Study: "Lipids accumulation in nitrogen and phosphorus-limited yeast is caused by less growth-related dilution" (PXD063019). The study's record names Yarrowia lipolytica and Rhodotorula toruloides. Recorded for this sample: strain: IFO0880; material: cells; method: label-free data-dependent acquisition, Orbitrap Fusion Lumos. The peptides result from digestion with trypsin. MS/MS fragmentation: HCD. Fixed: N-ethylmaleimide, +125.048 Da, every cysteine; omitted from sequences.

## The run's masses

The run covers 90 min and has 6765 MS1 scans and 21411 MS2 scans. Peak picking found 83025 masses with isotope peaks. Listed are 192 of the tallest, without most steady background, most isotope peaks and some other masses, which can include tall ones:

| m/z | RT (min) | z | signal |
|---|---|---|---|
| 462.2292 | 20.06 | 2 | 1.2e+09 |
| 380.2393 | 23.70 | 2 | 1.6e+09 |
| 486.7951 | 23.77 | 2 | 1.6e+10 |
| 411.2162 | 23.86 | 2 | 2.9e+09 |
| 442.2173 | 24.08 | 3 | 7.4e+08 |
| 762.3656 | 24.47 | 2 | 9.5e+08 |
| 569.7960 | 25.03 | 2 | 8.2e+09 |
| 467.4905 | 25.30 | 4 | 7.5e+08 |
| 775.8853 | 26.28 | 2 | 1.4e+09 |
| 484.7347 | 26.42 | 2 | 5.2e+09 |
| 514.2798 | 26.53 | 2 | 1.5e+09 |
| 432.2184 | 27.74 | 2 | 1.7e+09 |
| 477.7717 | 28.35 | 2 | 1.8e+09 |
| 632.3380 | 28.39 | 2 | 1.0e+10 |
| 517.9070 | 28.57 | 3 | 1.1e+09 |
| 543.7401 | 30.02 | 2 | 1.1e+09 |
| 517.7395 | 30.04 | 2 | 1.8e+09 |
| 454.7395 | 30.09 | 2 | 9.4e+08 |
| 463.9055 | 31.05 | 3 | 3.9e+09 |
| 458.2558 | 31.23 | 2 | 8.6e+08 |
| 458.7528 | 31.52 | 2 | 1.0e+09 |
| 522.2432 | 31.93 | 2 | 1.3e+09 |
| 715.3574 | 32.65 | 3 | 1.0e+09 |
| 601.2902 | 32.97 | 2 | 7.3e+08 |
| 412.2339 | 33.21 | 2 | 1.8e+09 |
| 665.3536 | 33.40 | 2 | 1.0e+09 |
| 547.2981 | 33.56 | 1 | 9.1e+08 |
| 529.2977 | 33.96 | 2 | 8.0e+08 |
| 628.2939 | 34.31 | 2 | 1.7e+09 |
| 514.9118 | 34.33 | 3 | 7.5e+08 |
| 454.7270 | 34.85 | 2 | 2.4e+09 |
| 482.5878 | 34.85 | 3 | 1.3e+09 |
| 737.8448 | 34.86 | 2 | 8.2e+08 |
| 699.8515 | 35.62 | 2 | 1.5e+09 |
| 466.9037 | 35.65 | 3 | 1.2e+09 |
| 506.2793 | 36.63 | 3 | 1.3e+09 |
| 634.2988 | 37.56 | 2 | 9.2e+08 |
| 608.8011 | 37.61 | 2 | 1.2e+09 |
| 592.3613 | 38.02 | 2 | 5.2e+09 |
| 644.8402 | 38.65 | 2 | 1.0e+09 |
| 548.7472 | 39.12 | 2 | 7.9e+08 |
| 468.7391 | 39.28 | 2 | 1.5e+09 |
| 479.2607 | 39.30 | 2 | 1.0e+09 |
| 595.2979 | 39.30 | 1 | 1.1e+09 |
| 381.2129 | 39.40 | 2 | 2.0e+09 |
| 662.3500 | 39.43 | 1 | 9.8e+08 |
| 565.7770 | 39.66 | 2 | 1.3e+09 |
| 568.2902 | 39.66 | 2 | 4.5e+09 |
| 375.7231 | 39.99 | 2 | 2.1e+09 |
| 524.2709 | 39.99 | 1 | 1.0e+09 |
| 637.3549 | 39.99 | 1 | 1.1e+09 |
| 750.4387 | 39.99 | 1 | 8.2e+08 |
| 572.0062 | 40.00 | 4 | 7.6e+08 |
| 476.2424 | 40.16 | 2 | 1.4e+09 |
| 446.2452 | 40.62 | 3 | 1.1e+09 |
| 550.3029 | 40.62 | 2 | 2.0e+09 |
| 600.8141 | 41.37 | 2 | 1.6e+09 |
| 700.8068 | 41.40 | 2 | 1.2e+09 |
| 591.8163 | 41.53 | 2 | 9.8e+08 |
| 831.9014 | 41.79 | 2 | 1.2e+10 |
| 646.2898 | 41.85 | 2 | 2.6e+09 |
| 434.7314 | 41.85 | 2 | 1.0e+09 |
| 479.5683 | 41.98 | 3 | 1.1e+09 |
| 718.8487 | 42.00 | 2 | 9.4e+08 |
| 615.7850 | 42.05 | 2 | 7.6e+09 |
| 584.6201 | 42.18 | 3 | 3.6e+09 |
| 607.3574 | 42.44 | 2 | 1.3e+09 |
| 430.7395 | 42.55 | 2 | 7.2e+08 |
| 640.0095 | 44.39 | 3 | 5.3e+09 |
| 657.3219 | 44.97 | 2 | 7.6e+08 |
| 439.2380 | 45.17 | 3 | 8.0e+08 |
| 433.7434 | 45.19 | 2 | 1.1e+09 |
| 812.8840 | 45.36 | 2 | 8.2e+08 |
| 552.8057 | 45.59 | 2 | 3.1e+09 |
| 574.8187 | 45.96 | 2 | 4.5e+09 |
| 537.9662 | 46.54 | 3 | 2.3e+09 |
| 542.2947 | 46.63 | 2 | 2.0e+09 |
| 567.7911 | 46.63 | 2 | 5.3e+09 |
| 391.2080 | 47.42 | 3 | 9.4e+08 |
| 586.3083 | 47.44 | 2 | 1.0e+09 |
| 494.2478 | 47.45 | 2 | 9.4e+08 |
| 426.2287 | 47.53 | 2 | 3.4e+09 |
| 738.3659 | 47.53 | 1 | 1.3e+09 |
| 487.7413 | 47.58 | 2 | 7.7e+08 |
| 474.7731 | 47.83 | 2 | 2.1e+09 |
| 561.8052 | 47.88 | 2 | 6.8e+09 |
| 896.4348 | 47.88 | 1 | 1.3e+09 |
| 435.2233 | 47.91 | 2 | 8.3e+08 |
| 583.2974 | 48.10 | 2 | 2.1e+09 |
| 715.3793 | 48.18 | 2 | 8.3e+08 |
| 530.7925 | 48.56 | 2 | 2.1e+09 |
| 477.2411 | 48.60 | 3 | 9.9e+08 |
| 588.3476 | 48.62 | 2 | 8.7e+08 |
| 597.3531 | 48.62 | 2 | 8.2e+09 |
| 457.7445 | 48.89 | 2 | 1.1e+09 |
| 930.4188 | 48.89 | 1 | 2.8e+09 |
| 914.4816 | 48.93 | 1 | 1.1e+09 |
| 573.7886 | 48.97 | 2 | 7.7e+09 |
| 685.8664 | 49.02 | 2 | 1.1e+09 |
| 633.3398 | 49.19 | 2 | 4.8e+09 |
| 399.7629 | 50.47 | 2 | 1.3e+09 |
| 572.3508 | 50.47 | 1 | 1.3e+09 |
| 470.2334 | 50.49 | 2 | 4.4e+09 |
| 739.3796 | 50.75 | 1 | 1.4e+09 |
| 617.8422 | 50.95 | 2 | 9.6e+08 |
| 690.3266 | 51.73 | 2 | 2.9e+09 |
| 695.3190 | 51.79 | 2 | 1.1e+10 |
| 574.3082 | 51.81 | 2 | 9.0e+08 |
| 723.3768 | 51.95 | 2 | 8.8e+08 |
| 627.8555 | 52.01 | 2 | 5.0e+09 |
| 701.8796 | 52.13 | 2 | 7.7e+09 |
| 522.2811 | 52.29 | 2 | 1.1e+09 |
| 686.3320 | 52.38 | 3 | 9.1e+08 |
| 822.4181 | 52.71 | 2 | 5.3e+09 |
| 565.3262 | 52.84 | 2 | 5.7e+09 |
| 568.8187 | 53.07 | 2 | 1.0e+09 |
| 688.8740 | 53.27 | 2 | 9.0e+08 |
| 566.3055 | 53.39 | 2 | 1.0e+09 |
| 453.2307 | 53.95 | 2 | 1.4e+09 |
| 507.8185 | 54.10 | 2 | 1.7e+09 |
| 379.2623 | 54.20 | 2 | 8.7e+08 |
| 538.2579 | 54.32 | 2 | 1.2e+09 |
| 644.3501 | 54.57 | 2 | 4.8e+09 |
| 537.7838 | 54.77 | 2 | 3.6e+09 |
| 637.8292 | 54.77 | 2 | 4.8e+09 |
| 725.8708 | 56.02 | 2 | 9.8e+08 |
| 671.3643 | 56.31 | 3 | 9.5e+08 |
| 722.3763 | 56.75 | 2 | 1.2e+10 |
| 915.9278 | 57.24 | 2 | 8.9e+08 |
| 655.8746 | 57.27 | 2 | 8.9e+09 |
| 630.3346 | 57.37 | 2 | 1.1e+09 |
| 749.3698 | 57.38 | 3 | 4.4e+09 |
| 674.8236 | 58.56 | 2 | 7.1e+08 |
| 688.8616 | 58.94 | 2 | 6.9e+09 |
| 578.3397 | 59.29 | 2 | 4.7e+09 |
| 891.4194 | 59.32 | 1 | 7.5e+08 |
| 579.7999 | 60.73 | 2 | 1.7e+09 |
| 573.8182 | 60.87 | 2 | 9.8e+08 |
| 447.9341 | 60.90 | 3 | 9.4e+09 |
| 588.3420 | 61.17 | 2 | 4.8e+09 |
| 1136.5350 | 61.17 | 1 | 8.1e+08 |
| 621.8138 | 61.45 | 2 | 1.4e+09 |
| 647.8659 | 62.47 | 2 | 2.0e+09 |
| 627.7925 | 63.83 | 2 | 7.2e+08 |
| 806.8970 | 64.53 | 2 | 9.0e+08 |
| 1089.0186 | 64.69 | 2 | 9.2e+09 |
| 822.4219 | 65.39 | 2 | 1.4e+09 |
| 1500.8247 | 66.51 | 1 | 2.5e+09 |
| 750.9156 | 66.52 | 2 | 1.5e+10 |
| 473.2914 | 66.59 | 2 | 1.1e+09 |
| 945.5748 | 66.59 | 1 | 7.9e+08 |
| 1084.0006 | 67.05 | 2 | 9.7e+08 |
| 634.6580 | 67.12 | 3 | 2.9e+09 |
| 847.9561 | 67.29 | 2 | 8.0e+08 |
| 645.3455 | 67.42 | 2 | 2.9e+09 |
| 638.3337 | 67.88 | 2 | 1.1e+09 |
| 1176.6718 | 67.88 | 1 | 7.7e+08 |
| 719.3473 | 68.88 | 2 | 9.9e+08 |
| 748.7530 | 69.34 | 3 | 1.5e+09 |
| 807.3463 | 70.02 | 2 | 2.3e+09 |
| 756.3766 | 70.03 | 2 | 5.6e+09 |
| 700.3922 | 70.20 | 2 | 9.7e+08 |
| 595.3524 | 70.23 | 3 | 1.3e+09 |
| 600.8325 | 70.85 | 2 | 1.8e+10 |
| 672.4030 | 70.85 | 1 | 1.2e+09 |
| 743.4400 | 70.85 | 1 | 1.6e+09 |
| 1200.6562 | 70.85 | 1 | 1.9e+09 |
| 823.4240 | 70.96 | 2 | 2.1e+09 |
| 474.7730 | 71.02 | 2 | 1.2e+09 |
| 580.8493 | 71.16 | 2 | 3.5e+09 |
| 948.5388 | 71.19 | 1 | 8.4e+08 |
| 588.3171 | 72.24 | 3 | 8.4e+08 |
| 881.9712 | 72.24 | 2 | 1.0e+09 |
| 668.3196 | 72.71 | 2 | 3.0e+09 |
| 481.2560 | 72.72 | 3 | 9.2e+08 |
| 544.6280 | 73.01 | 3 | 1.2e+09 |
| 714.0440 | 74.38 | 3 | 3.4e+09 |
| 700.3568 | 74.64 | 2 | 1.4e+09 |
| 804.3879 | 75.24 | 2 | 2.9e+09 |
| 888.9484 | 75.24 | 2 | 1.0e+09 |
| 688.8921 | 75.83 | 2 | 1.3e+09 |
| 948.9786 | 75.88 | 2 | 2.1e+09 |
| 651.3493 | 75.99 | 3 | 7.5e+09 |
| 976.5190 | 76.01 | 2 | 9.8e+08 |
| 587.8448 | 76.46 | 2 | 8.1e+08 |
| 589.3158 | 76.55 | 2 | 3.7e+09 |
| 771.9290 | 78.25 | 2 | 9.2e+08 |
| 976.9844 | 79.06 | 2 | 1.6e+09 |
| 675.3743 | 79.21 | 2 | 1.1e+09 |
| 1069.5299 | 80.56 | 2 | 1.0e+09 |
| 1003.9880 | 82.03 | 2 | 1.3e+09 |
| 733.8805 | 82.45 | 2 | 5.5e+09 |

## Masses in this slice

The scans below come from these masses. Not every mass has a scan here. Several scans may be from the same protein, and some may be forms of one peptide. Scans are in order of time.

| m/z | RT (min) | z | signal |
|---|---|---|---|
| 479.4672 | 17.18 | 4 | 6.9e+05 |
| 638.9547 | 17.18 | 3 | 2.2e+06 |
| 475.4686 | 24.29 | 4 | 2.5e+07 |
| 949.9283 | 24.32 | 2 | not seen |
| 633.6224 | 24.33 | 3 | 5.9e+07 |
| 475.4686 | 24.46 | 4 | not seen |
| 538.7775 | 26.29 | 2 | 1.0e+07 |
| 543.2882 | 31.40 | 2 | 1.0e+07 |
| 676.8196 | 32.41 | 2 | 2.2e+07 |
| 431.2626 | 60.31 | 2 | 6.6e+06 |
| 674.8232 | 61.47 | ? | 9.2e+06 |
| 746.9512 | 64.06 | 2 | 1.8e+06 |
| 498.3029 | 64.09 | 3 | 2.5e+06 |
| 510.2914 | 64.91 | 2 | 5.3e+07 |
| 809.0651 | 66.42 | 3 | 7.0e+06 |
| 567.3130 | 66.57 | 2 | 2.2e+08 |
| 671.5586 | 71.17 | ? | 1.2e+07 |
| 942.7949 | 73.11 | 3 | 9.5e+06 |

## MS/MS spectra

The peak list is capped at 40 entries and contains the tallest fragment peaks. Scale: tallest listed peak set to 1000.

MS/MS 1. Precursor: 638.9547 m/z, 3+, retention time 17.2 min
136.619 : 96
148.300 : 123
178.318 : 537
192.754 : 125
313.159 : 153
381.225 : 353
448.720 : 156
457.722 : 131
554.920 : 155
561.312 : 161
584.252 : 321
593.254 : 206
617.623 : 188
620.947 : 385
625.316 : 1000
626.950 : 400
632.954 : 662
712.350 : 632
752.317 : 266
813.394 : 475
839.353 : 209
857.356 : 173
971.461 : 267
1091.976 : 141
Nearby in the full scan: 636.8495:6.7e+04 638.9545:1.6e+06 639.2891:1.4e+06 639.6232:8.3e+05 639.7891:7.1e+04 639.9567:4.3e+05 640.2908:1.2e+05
Ranked matches:
* ESHESSLSSGTTSPM(+15.99)PHK - 90%
Protein: BY PROTMAP: gi|472587499|gb|EMS24995.1| mitochondrial protein [Rhodosporidium toruloides NP11] gi|647398548|emb|CDR42565.1| RHTO0S07e01288g1_1 [Rhodosporidium toruloides] (FGENESH: predicted gene_12.51, A0A0K3CNI4)
Annotation: y5^2 313.159; y3 381.225; y8-H2O^2 448.720; y8^2 457.722; y5-CH4SO 561.312; b12-H2O^2 593.254; precursor-CH4SO^3 617.623; y5 625.316; precursor-H2O^3 632.954; y6 712.350; b7-H2O 752.317; y7 813.394; b8-H2O 839.353; b8 857.356; y9 971.461

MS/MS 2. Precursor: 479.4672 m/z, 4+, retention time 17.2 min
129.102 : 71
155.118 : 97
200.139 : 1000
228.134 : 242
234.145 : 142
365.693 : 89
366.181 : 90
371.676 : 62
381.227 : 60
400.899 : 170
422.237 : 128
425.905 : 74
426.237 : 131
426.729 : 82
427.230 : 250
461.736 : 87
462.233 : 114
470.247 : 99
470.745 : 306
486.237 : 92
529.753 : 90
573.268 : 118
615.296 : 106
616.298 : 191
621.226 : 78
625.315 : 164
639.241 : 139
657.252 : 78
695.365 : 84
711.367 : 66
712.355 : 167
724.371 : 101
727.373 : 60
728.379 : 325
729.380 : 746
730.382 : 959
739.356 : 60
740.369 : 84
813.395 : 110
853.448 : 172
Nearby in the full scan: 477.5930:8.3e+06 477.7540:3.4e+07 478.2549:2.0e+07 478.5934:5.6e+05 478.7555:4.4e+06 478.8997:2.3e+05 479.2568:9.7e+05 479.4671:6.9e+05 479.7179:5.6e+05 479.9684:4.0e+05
Same neutral mass as scan 1, at another charge and at about the same time. The peaks in common include scan 1's y3, y5, y6 and y7.
Ranked matches:
* ESHESSLSSGTTSPM(+15.99)PHK - 90%
Protein: BY PROTMAP: gi|472587499|gb|EMS24995.1| mitochondrial protein [Rhodosporidium toruloides NP11] gi|647398548|emb|CDR42565.1| RHTO0S07e01288g1_1 [Rhodosporidium toruloides] (FGENESH: predicted gene_12.51, A0A0K3CNI4)
Annotation: y1-H2O 129.102; y3 381.227; y9^2 486.237; y10^2 529.753; y11^2 573.268; y5 625.315; b6-H2O 639.241; b6 657.252; y6 712.355; y7 813.395

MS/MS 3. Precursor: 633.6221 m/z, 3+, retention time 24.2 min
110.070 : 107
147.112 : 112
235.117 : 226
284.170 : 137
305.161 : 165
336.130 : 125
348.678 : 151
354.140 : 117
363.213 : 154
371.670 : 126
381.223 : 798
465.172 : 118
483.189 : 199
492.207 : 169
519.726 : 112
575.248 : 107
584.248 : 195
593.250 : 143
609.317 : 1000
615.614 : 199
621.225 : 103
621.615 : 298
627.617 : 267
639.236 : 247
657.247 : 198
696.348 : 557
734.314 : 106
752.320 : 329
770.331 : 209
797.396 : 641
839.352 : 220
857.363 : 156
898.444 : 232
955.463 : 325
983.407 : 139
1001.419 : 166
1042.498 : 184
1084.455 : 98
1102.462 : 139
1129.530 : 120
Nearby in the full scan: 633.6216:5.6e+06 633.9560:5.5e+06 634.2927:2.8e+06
Compared with scan 2, this peptide measures about 16.00 Da lighter. Recurring here: that scan's b6 and y3. Moved by the same mass: scan 2's y5 to 609.317, y6 to 696.348, y7 to 797.396.
Ranked matches:
* ESHESSLSSGTTSPMPHK - 99%
Protein: BY PROTMAP: gi|472587499|gb|EMS24995.1| mitochondrial protein [Rhodosporidium toruloides NP11] gi|647398548|emb|CDR42565.1| RHTO0S07e01288g1_1 [Rhodosporidium toruloides] (FGENESH: predicted gene_12.51, A0A0K3CNI4)
Annotation: Imm-H 110.070; y1 147.112; internal PH 235.117; y2 284.170; y5^2 305.161; b3-H2O 336.130; y6^2 348.678; b3 354.140; y3-H2O 363.213; y3 381.223; b4-H2O 465.172; b10-H2O^2 492.207; b12-H2O^2 593.250; y5 609.317; precursor-H2O^3 627.617; b6-H2O 639.236; b6 657.247; y6 696.348; b7-H2O 752.320; b7 770.331; y7 797.396; b8-H2O 839.352; b8 857.363; y8 898.444; y9 955.463; b10-H2O 983.407; b10 1001.419; y10 1042.498; b11-H2O 1084.455; b11 1102.462; y11 1129.530

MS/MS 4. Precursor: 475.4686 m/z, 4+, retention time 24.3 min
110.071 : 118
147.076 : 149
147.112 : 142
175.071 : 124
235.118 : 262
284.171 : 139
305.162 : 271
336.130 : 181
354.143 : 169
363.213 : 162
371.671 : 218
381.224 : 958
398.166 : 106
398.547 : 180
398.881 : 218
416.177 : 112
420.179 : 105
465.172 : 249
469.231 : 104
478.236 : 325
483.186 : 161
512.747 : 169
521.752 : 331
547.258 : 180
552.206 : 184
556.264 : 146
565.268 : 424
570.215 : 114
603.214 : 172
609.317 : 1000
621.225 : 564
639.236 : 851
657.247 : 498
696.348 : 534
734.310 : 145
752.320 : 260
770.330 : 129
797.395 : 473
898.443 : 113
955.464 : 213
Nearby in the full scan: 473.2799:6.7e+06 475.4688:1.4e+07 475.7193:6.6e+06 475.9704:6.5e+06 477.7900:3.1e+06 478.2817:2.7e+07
Same neutral mass as scan 3, at another charge and at about the same time. The peaks in common include that scan's y2, y3, y5, y5^2, y6, y7, y8 and y9.
Ranked matches:
* ESHESSLSSGTTSPMPHK - 99%
Protein: BY PROTMAP: gi|472587499|gb|EMS24995.1| mitochondrial protein [Rhodosporidium toruloides NP11] gi|647398548|emb|CDR42565.1| RHTO0S07e01288g1_1 [Rhodosporidium toruloides] (FGENESH: predicted gene_12.51, A0A0K3CNI4)
Annotation: Imm-H 110.071; internal SS-CO 147.076; y1 147.112; internal SS 175.071; internal PH 235.118; y2 284.171; y5^2 305.162; b3-H2O 336.130; b3 354.143; y3-H2O 363.213; y3 381.224; b8-H2O^2 420.179; b4-H2O 465.172; y9-H2O^2 469.231; y9^2 478.236; b4 483.186; y10-H2O^2 512.747; y10^2 521.752; b5-H2O 552.206; y11-H2O^2 556.264; y11^2 565.268; b5 570.215; y5 609.317; b6-H2O 639.236; b6 657.247; y6 696.348; b7-H2O 752.320; b7 770.330; y7 797.395; y8 898.443; y9 955.464

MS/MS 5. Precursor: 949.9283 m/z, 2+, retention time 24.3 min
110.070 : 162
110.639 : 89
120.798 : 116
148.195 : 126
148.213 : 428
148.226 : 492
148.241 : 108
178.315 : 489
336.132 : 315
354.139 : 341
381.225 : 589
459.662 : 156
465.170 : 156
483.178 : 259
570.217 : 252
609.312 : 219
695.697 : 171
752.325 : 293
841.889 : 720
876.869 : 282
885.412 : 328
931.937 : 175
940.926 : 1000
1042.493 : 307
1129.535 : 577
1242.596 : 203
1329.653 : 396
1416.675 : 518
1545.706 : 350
Same neutral mass as scan 3, at another charge and at about the same time. The peaks in common include scan 3's b3, y3, y5, y10 and y11.
Ranked matches:
* ESHESSLSSGTTSPMPHK - 99%
Protein: BY PROTMAP: gi|472587499|gb|EMS24995.1| mitochondrial protein [Rhodosporidium toruloides NP11] gi|647398548|emb|CDR42565.1| RHTO0S07e01288g1_1 [Rhodosporidium toruloides] (FGENESH: predicted gene_12.51, A0A0K3CNI4)
Annotation: Imm-H 110.070; b3-H2O 336.132; b3 354.139; y3 381.225; b4-H2O 465.170; b4 483.178; b5 570.217; y5 609.312; b7-H2O 752.325; y16^2 841.889; b17^2 876.869; y17^2 885.412; precursor-H2O^2 940.926; y10 1042.493; y11 1129.535; y12 1242.596; y13 1329.653; y14 1416.675; y15 1545.706

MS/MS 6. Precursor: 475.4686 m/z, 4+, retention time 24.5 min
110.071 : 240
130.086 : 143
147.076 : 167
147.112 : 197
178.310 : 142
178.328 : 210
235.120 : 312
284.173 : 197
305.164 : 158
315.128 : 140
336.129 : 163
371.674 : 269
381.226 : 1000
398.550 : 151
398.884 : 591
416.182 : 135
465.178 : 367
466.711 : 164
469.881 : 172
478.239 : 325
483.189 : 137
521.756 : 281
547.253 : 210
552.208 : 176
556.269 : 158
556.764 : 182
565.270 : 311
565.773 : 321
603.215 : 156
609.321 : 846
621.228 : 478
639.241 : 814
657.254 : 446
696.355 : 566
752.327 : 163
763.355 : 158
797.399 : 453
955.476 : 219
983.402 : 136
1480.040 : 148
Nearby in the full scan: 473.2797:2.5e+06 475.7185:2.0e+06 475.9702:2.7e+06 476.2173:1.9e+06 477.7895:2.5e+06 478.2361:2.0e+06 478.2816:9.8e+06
Same precursor as scan 4 and at about the same time. The peaks in common include scan 4's y5, y5^2, y6, y7, y9, y9^2, y10^2 and y11^2.
Ranked matches:
* ESHESSLSSGTTSPMPHK - 99%
Protein: BY PROTMAP: gi|472587499|gb|EMS24995.1| mitochondrial protein [Rhodosporidium toruloides NP11] gi|647398548|emb|CDR42565.1| RHTO0S07e01288g1_1 [Rhodosporidium toruloides] (FGENESH: predicted gene_12.51, A0A0K3CNI4)
Annotation: Imm-H 110.071; y1-NH3 130.086; y1 147.112; internal PH 235.120; y2 284.173; y5^2 305.164; b3-H2O 336.129; y3 381.226; b4-H2O 465.178; y9^2 478.239; b4 483.189; y10^2 521.756; b5-H2O 552.208; y11-H2O^2 556.269; y11-NH3^2 556.764; y11^2 565.270; y11^2 M+1 565.773; y5 609.321; b6-H2O 639.241; b6 657.254; y6 696.355; b7-H2O 752.327; y7 797.399; y9 955.476; b10-H2O 983.402

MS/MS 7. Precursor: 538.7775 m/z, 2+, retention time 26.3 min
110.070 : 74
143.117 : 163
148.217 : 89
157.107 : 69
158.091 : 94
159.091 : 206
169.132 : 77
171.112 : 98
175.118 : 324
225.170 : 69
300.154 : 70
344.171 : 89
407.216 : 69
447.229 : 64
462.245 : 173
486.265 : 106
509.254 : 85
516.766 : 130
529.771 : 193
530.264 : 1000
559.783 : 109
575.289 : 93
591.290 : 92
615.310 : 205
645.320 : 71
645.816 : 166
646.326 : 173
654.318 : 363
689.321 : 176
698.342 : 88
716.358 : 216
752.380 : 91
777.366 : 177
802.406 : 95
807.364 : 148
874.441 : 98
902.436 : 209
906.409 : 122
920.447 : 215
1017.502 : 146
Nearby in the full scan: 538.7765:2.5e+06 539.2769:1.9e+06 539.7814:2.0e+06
Ranked matches:
* RLSEETWR - 99%
Protein: Phospholipid-transporting ATPase (AAT19DRAFT_10754, A0A2S9ZZP1)
Annotation: y1-H2O 157.107; y1-NH3 158.091; Imm-W 159.091; y1 175.118; y2-NH3 344.171; y3 462.245; b4 486.265; precursor-H2O^2 529.771; precursor-NH3^2 530.264; y4 591.290; b5 615.310; b6-H2O 698.342; b6 716.358; y6 807.364; a7 874.441; b7 902.436; y7 920.447

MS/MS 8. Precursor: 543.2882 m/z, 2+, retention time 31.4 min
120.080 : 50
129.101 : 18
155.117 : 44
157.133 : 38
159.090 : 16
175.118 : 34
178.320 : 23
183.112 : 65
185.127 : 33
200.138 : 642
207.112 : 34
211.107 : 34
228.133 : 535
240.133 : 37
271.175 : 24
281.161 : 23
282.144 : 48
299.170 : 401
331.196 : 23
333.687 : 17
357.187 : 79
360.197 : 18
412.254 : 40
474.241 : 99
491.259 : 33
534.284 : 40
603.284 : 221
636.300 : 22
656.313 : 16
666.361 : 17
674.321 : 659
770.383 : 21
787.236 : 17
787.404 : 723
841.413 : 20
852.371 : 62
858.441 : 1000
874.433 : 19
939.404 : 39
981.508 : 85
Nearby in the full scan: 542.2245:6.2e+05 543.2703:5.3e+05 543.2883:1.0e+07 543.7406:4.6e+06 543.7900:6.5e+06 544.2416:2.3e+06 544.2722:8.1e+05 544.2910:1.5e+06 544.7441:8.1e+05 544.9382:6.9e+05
Ranked matches:
* NLALAENNAR - 99%
Protein: BY PROTMAP: gi|472586955|gb|EMS24454.1| ARID/BRIGHT DNA-binding domain containing protein [Rhodosporidium toruloides NP11] gi|647394861|emb|CDR36095.1| RHTO0S01e14158g1_1 [Rhodosporidium toruloides] (FGENESH: predicted gene_9.145, A0A0K3CJ18)
Annotation: internal LA-CO 157.133; y1 175.118; internal LA 185.127; a2 200.138; b2-NH3 211.107; b2 228.133; a3 271.175; b3-H2O 281.161; b3-NH3 282.144; b3 299.170; y3 360.197; b4 412.254; y4 474.241; precursor-H2O^2 534.284; y5 603.284; y6-H2O 656.313; y6 674.321; y7-NH3 770.383; y7 787.404; y8-NH3 841.413; y8 858.441

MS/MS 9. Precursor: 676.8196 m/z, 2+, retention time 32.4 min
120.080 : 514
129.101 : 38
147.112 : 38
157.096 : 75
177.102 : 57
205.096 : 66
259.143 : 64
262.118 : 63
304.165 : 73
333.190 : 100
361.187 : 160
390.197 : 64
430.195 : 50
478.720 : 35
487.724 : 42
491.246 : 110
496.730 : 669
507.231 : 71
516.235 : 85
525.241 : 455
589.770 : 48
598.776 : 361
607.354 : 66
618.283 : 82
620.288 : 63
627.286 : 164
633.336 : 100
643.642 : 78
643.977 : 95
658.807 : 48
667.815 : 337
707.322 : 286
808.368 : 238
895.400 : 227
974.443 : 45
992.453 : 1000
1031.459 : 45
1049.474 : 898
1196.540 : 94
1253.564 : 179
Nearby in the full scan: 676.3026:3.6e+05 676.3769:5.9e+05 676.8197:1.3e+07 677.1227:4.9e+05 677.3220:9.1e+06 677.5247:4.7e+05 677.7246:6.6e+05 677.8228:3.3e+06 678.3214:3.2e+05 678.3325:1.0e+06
Ranked matches:
* VGFGPSTSETGGEK - 99%
Protein: Nucleoporin nup189 (FGENESH: predicted gene_14.92, A0A0K3CTW7)
Annotation: Imm-F 120.080; a2 129.101; y1 147.112; b2 157.096; internal GF-CO 177.102; internal GF 205.096; internal GFG 262.118; b3 304.165; a4 333.190; b4 361.187; y4 390.197; y10-H2O^2 487.724; y5 491.246; y10^2 496.730; y11-H2O^2 516.235; y11^2 525.241; y12-H2O^2 589.770; y12^2 598.776; y13-H2O^2 618.283; y6 620.288; y13^2 627.286; precursor-H2O^2 667.815; y7 707.322; y8 808.368; y9 895.400; y10-H2O 974.443; y10 992.453; y11-H2O 1031.459; y11 1049.474; y12 1196.540; y13 1253.564

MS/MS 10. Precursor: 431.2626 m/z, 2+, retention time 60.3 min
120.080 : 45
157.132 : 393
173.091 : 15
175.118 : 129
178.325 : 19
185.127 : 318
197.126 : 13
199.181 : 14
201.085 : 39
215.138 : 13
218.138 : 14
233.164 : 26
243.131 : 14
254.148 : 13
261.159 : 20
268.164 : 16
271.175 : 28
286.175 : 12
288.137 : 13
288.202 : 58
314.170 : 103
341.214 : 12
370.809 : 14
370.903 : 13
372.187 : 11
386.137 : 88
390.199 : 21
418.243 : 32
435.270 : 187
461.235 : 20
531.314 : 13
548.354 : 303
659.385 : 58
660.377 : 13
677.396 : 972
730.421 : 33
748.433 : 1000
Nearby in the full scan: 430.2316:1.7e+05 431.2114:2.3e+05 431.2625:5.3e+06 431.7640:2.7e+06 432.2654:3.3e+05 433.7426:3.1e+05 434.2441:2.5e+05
Ranked matches:
* IAELFIR - 99%
Protein: BY PROTMAP: gi|472586955|gb|EMS24454.1| ARID/BRIGHT DNA-binding domain containing protein [Rhodosporidium toruloides NP11] gi|647394861|emb|CDR36095.1| RHTO0S01e14158g1_1 [Rhodosporidium toruloides] (FGENESH: predicted gene_9.145, A0A0K3CJ18)
Annotation: Imm-F 120.080; a2 157.132; internal AE-CO 173.091; y1 175.118; b2 185.127; internal AE 201.085; internal EL-CO 215.138; internal LF-CO 233.164; internal EL 243.131; internal LF 261.159; y2-NH3 271.175; a3 286.175; y2 288.202; b3 314.170; internal ELF 390.199; y3-NH3 418.243; y3 435.270; internal AELF 461.235; y4 548.354; y5-H2O 659.385; y5 677.396; y6-H2O 730.421; y6 748.433

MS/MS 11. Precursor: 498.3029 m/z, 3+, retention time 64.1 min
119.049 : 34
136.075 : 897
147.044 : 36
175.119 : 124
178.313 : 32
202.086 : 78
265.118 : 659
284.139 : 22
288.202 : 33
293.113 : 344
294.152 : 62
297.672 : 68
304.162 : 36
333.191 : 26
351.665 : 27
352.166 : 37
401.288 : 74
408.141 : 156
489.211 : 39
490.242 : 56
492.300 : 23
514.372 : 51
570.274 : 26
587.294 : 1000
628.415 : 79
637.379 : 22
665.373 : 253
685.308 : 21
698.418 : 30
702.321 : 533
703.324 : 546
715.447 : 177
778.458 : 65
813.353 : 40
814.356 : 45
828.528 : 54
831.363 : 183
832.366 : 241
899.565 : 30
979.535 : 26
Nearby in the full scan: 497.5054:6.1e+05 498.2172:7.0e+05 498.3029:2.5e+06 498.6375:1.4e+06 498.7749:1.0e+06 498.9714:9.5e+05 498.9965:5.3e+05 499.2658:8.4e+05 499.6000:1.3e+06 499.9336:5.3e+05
Ranked matches:
* RPTAAPALSNLILR - 99%
Protein: BY PROTMAP: gi|472587499|gb|EMS24995.1| mitochondrial protein [Rhodosporidium toruloides NP11] gi|647398548|emb|CDR42565.1| RHTO0S07e01288g1_1 [Rhodosporidium toruloides] (FGENESH: predicted gene_12.51, A0A0K3CNI4)
Annotation: y1 175.119; y2 288.202; b6^2 297.672; b7^2 333.191; y3 401.288; precursor-H2O^3 492.300; y4 514.372; y5 628.415; a7 637.379; b7 665.373; y6-NH3 698.418; y6 715.447; b8 778.458; y7 828.528; y8 899.565; b10 979.535

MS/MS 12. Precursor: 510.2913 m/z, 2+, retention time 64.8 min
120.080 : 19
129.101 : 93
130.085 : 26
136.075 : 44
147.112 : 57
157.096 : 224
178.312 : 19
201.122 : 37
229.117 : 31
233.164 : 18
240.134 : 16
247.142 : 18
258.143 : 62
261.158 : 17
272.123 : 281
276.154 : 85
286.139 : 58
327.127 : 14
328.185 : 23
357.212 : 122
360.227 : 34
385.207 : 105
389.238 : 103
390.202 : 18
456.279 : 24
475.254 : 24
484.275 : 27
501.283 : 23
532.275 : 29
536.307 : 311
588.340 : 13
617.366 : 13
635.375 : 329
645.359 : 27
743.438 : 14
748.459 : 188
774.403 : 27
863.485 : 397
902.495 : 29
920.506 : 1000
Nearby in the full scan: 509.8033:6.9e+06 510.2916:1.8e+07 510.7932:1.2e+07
Ranked matches:
* VGDLVFLEK - 99%
Protein: Phospholipid-transporting ATPase (AAT19DRAFT_10754, A0A2S9ZZP1)
Annotation: Imm-F 120.080; a2 129.101; y1-NH3 130.085; y1 147.112; b2 157.096; internal DL-CO 201.122; internal DL 229.117; internal FL-CO 233.164; internal VF 247.142; y2-H2O 258.143; internal FL 261.158; b3 272.123; y2 276.154; internal GDL 286.139; internal DLV 328.185; a4 357.212; internal LVF 360.227; b4 385.207; y3 389.238; internal FLE 390.202; a5 456.279; internal DLVF 475.254; b5 484.275; precursor-H2O^2 501.283; y4 536.307; y5-H2O 617.366; y5 635.375; y6 748.459; y7 863.485; y8-H2O 902.495; y8 920.506

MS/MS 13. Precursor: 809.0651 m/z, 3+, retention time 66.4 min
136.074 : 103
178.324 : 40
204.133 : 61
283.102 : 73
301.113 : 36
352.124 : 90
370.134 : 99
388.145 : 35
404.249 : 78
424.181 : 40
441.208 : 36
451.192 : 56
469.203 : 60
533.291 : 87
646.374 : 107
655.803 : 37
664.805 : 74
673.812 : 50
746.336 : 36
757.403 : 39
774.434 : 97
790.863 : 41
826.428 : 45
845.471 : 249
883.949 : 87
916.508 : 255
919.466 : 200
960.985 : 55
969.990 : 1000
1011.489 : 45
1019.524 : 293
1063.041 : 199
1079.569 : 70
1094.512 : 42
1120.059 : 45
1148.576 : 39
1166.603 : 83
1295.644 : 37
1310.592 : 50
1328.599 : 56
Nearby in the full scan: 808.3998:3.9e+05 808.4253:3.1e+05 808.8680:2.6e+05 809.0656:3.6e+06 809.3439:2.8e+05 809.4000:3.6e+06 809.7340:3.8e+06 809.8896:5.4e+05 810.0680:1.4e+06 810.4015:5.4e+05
Ranked matches:
* EGNSVTADRVTESYAAQLESLGK - 99%
Protein: Nucleoporin nup189 (FGENESH: predicted gene_14.92, A0A0K3CTW7)
Annotation: Imm-Y 136.074; y2 204.133; b3-H2O 283.102; b3 301.113; b4-H2O 370.134; b4 388.145; y4 404.249; b5-H2O 469.203; y5 533.291; y6 646.374; b13-H2O^2 664.805; b13^2 673.812; b14-H2O^2 746.336; y7-NH3 757.403; y7 774.434; b15^2 790.863; y15^2 826.428; y8 845.471; y16^2 883.949; y9 916.508; y17^2 919.466; y18-H2O^2 960.985; y18^2 969.990; y19^2 1019.524; y20^2 1063.041; y10 1079.569; y21^2 1120.059; y22^2 1148.576; y11 1166.603; y12 1295.644; b13-H2O 1328.599

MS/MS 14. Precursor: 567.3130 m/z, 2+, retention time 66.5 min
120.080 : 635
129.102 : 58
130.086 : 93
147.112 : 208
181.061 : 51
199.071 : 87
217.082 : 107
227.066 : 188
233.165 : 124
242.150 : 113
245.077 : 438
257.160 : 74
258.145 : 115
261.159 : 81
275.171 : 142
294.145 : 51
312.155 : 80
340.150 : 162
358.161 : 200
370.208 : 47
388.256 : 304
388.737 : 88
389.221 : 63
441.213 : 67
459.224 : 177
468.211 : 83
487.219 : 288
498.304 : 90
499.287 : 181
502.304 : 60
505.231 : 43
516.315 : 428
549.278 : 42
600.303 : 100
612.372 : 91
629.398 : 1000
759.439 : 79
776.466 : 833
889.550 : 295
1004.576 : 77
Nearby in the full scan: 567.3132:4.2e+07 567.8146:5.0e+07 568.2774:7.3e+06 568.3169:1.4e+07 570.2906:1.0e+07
Ranked matches:
* EDLFLQLQK - 99%
Protein: Nucleoporin nup189 (FGENESH: predicted gene_14.92, A0A0K3CTW7)
Annotation: Imm-F 120.080; y1-H2O 129.102; y1-NH3 130.086; y1 147.112; a2 217.082; b2-H2O 227.066; internal LF-CO 233.165; internal LQ 242.150; b2 245.077; y2-H2O 257.160; y2-NH3 258.145; internal LF 261.159; y2 275.171; b3-H2O 340.150; b3 358.161; internal QLQ 370.208; y3 388.256; y6^2 388.737; internal FLQ 389.221; b4-H2O 487.219; y4-H2O 498.304; y4-NH3 499.287; internal LFLQ 502.304; b4 505.231; y4 516.315; b5-H2O 600.303; y5-NH3 612.372; y5 629.398; y6-NH3 759.439; y6 776.466; y7 889.550; y8 1004.576

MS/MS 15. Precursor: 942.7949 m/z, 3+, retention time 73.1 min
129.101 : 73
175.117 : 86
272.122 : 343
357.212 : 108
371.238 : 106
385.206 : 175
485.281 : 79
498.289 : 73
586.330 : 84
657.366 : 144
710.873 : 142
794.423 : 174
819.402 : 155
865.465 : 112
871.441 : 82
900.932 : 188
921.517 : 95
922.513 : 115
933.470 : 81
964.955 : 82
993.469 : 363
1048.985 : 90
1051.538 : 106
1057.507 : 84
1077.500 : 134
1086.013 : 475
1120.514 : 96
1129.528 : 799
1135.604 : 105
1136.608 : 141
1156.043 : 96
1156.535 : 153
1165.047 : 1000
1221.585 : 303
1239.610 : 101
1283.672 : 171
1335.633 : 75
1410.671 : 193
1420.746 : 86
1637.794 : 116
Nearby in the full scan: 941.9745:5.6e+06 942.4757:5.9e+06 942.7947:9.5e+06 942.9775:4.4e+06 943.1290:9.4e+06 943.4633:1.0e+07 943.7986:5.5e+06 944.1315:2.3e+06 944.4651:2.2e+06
Ranked matches:
* GVDLLASGQGQYGGLGNGMWAHATNPVR - 99%
Protein: BY PROTMAP: gi|472587499|gb|EMS24995.1| mitochondrial protein [Rhodosporidium toruloides NP11] gi|647398548|emb|CDR42565.1| RHTO0S07e01288g1_1 [Rhodosporidium toruloides] (FGENESH: predicted gene_12.51, A0A0K3CNI4)
Annotation: a2 129.101; y1 175.117; b3 272.122; a4 357.212; y3 371.238; b4 385.206; y4 485.281; b5 498.289; y5 586.330; y6 657.366; y7 794.423; y16^2 819.402; y8 865.465; y17^2 900.932; y18^2 964.955; y19^2 993.469; y20-NH3^2 1048.985; y9 1051.538; y20^2 1057.507; y21-NH3^2 1077.500; y21^2 1086.013; y22-H2O^2 1120.514; y22^2 1129.528; y23-H2O^2 1156.043; y23-NH3^2 1156.535; y23^2 1165.047; y24^2 1221.585; y11 1239.610; y26^2 1335.633; y13 1410.671; y16 1637.794

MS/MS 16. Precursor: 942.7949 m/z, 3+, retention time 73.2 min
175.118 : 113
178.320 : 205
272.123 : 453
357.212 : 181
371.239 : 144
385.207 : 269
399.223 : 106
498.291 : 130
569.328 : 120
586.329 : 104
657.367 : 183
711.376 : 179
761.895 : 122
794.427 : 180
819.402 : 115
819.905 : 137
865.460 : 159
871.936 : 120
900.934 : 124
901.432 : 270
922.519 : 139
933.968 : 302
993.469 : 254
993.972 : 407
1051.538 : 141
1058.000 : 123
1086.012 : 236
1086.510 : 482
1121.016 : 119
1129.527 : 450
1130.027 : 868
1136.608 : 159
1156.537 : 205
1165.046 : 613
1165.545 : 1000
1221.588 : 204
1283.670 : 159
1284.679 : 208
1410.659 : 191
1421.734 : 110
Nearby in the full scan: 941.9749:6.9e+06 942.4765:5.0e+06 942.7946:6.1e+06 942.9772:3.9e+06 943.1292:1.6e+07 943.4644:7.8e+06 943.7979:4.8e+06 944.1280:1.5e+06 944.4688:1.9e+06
Same precursor as scan 15 and at about the same time. Recurring here: scan 15's y13, y16^2, y17^2, y19^2, y21^2, y22^2, y23^2 and y24^2.
Ranked matches:
* GVDLLASGQGQYGGLGNGMWAHATNPVR - 99%
Protein: BY PROTMAP: gi|472587499|gb|EMS24995.1| mitochondrial protein [Rhodosporidium toruloides NP11] gi|647398548|emb|CDR42565.1| RHTO0S07e01288g1_1 [Rhodosporidium toruloides] (FGENESH: predicted gene_12.51, A0A0K3CNI4)
Annotation: y1 175.118; b3 272.123; a4 357.212; y3 371.239; b4 385.207; b5 498.291; b6 569.328; y5 586.329; y6 657.367; y7 794.427; y16^2 819.402; y16^2 M+1 819.905; y8 865.460; y17^2 900.934; y19^2 993.469; y19^2 M+1 993.972; y9 1051.538; y21^2 1086.012; y21^2 M+1 1086.510; b23^2 1121.016; y22^2 1129.527; y22^2 M+1 1130.027; y23-NH3^2 1156.537; y23^2 1165.046; y10-NH3 1165.545; y24^2 1221.588; y13 1410.659

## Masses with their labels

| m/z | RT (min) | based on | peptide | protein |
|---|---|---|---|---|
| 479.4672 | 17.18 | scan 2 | ESHESSLSSGTTSPM(+15.99)PHK | BY PROTMAP: gi|472587499|gb|EMS24995.1| mitochondrial protein [Rhodosporidium toruloides NP11] gi|647398548|emb|CDR42565.1| RHTO0S07e01288g1_1 [Rhodosporidium toruloides] (A0A0K3CNI4) |
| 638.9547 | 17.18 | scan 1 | ESHESSLSSGTTSPM(+15.99)PHK | BY PROTMAP: gi|472587499|gb|EMS24995.1| mitochondrial protein [Rhodosporidium toruloides NP11] gi|647398548|emb|CDR42565.1| RHTO0S07e01288g1_1 [Rhodosporidium toruloides] (A0A0K3CNI4) |
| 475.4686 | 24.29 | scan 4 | ESHESSLSSGTTSPMPHK | BY PROTMAP: gi|472587499|gb|EMS24995.1| mitochondrial protein [Rhodosporidium toruloides NP11] gi|647398548|emb|CDR42565.1| RHTO0S07e01288g1_1 [Rhodosporidium toruloides] (A0A0K3CNI4) |
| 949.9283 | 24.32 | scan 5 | ESHESSLSSGTTSPMPHK | BY PROTMAP: gi|472587499|gb|EMS24995.1| mitochondrial protein [Rhodosporidium toruloides NP11] gi|647398548|emb|CDR42565.1| RHTO0S07e01288g1_1 [Rhodosporidium toruloides] (A0A0K3CNI4) |
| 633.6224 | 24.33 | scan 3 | ESHESSLSSGTTSPMPHK | BY PROTMAP: gi|472587499|gb|EMS24995.1| mitochondrial protein [Rhodosporidium toruloides NP11] gi|647398548|emb|CDR42565.1| RHTO0S07e01288g1_1 [Rhodosporidium toruloides] (A0A0K3CNI4) |
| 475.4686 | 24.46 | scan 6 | ESHESSLSSGTTSPMPHK | BY PROTMAP: gi|472587499|gb|EMS24995.1| mitochondrial protein [Rhodosporidium toruloides NP11] gi|647398548|emb|CDR42565.1| RHTO0S07e01288g1_1 [Rhodosporidium toruloides] (A0A0K3CNI4) |
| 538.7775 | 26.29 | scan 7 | RLSEETWR | Phospholipid-transporting ATPase (A0A2S9ZZP1) |
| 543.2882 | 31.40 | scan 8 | NLALAENNAR | BY PROTMAP: gi|472586955|gb|EMS24454.1| ARID/BRIGHT DNA-binding domain containing protein [Rhodosporidium toruloides NP11] gi|647394861|emb|CDR36095.1| RHTO0S01e14158g1_1 [Rhodosporidium toruloides] (A0A0K3CJ18) |
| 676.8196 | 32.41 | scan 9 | VGFGPSTSETGGEK | Nucleoporin nup189 (A0A0K3CTW7) |
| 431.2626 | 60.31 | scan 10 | IAELFIR | BY PROTMAP: gi|472586955|gb|EMS24454.1| ARID/BRIGHT DNA-binding domain containing protein [Rhodosporidium toruloides NP11] gi|647394861|emb|CDR36095.1| RHTO0S01e14158g1_1 [Rhodosporidium toruloides] (A0A0K3CJ18) |
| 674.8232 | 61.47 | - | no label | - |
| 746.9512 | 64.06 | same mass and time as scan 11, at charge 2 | RPTAAPALSNLILR | BY PROTMAP: gi|472587499|gb|EMS24995.1| mitochondrial protein [Rhodosporidium toruloides NP11] gi|647398548|emb|CDR42565.1| RHTO0S07e01288g1_1 [Rhodosporidium toruloides] (A0A0K3CNI4) |
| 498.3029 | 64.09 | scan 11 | RPTAAPALSNLILR | BY PROTMAP: gi|472587499|gb|EMS24995.1| mitochondrial protein [Rhodosporidium toruloides NP11] gi|647398548|emb|CDR42565.1| RHTO0S07e01288g1_1 [Rhodosporidium toruloides] (A0A0K3CNI4) |
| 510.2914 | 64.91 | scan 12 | VGDLVFLEK | Phospholipid-transporting ATPase (A0A2S9ZZP1) |
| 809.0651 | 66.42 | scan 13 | EGNSVTADRVTESYAAQLESLGK | Nucleoporin nup189 (A0A0K3CTW7) |
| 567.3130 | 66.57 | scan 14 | EDLFLQLQK | Nucleoporin nup189 (A0A0K3CTW7) |
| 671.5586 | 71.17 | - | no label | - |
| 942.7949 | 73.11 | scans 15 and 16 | GVDLLASGQGQYGGLGNGMWAHATNPVR | BY PROTMAP: gi|472587499|gb|EMS24995.1| mitochondrial protein [Rhodosporidium toruloides NP11] gi|647398548|emb|CDR42565.1| RHTO0S07e01288g1_1 [Rhodosporidium toruloides] (A0A0K3CNI4) |

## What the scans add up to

- Scans 1, 2, 3, 4, 5, 6, 11, 15 and 16: 3 peptides of BY PROTMAP: gi|472587499|gb|EMS24995.1| mitochondrial protein [Rhodosporidium toruloides NP11] gi|647398548|emb|CDR42565.1| RHTO0S07e01288g1_1 [Rhodosporidium toruloides] (FGENESH: predicted gene_12.51, A0A0K3CNI4). These scans cover residues 117-130, 498-525 and 622-639 of its 687 residues.
- Scans 7 and 12: 2 peptides of Phospholipid-transporting ATPase (AAT19DRAFT_10754, A0A2S9ZZP1). These scans cover residues 309-317 and 771-778 of its 1237 residues.
- Scans 8 and 10: 2 peptides of BY PROTMAP: gi|472586955|gb|EMS24454.1| ARID/BRIGHT DNA-binding domain containing protein [Rhodosporidium toruloides NP11] gi|647394861|emb|CDR36095.1| RHTO0S01e14158g1_1 [Rhodosporidium toruloides] (FGENESH: predicted gene_9.145, A0A0K3CJ18). These scans cover residues 725-734 and 742-748 of its 1095 residues.
- Scans 9, 13 and 14: 3 peptides of Nucleoporin nup189 (FGENESH: predicted gene_14.92, A0A0K3CTW7). These scans cover residues 289-302, 500-508 and 698-720 of its 982 residues.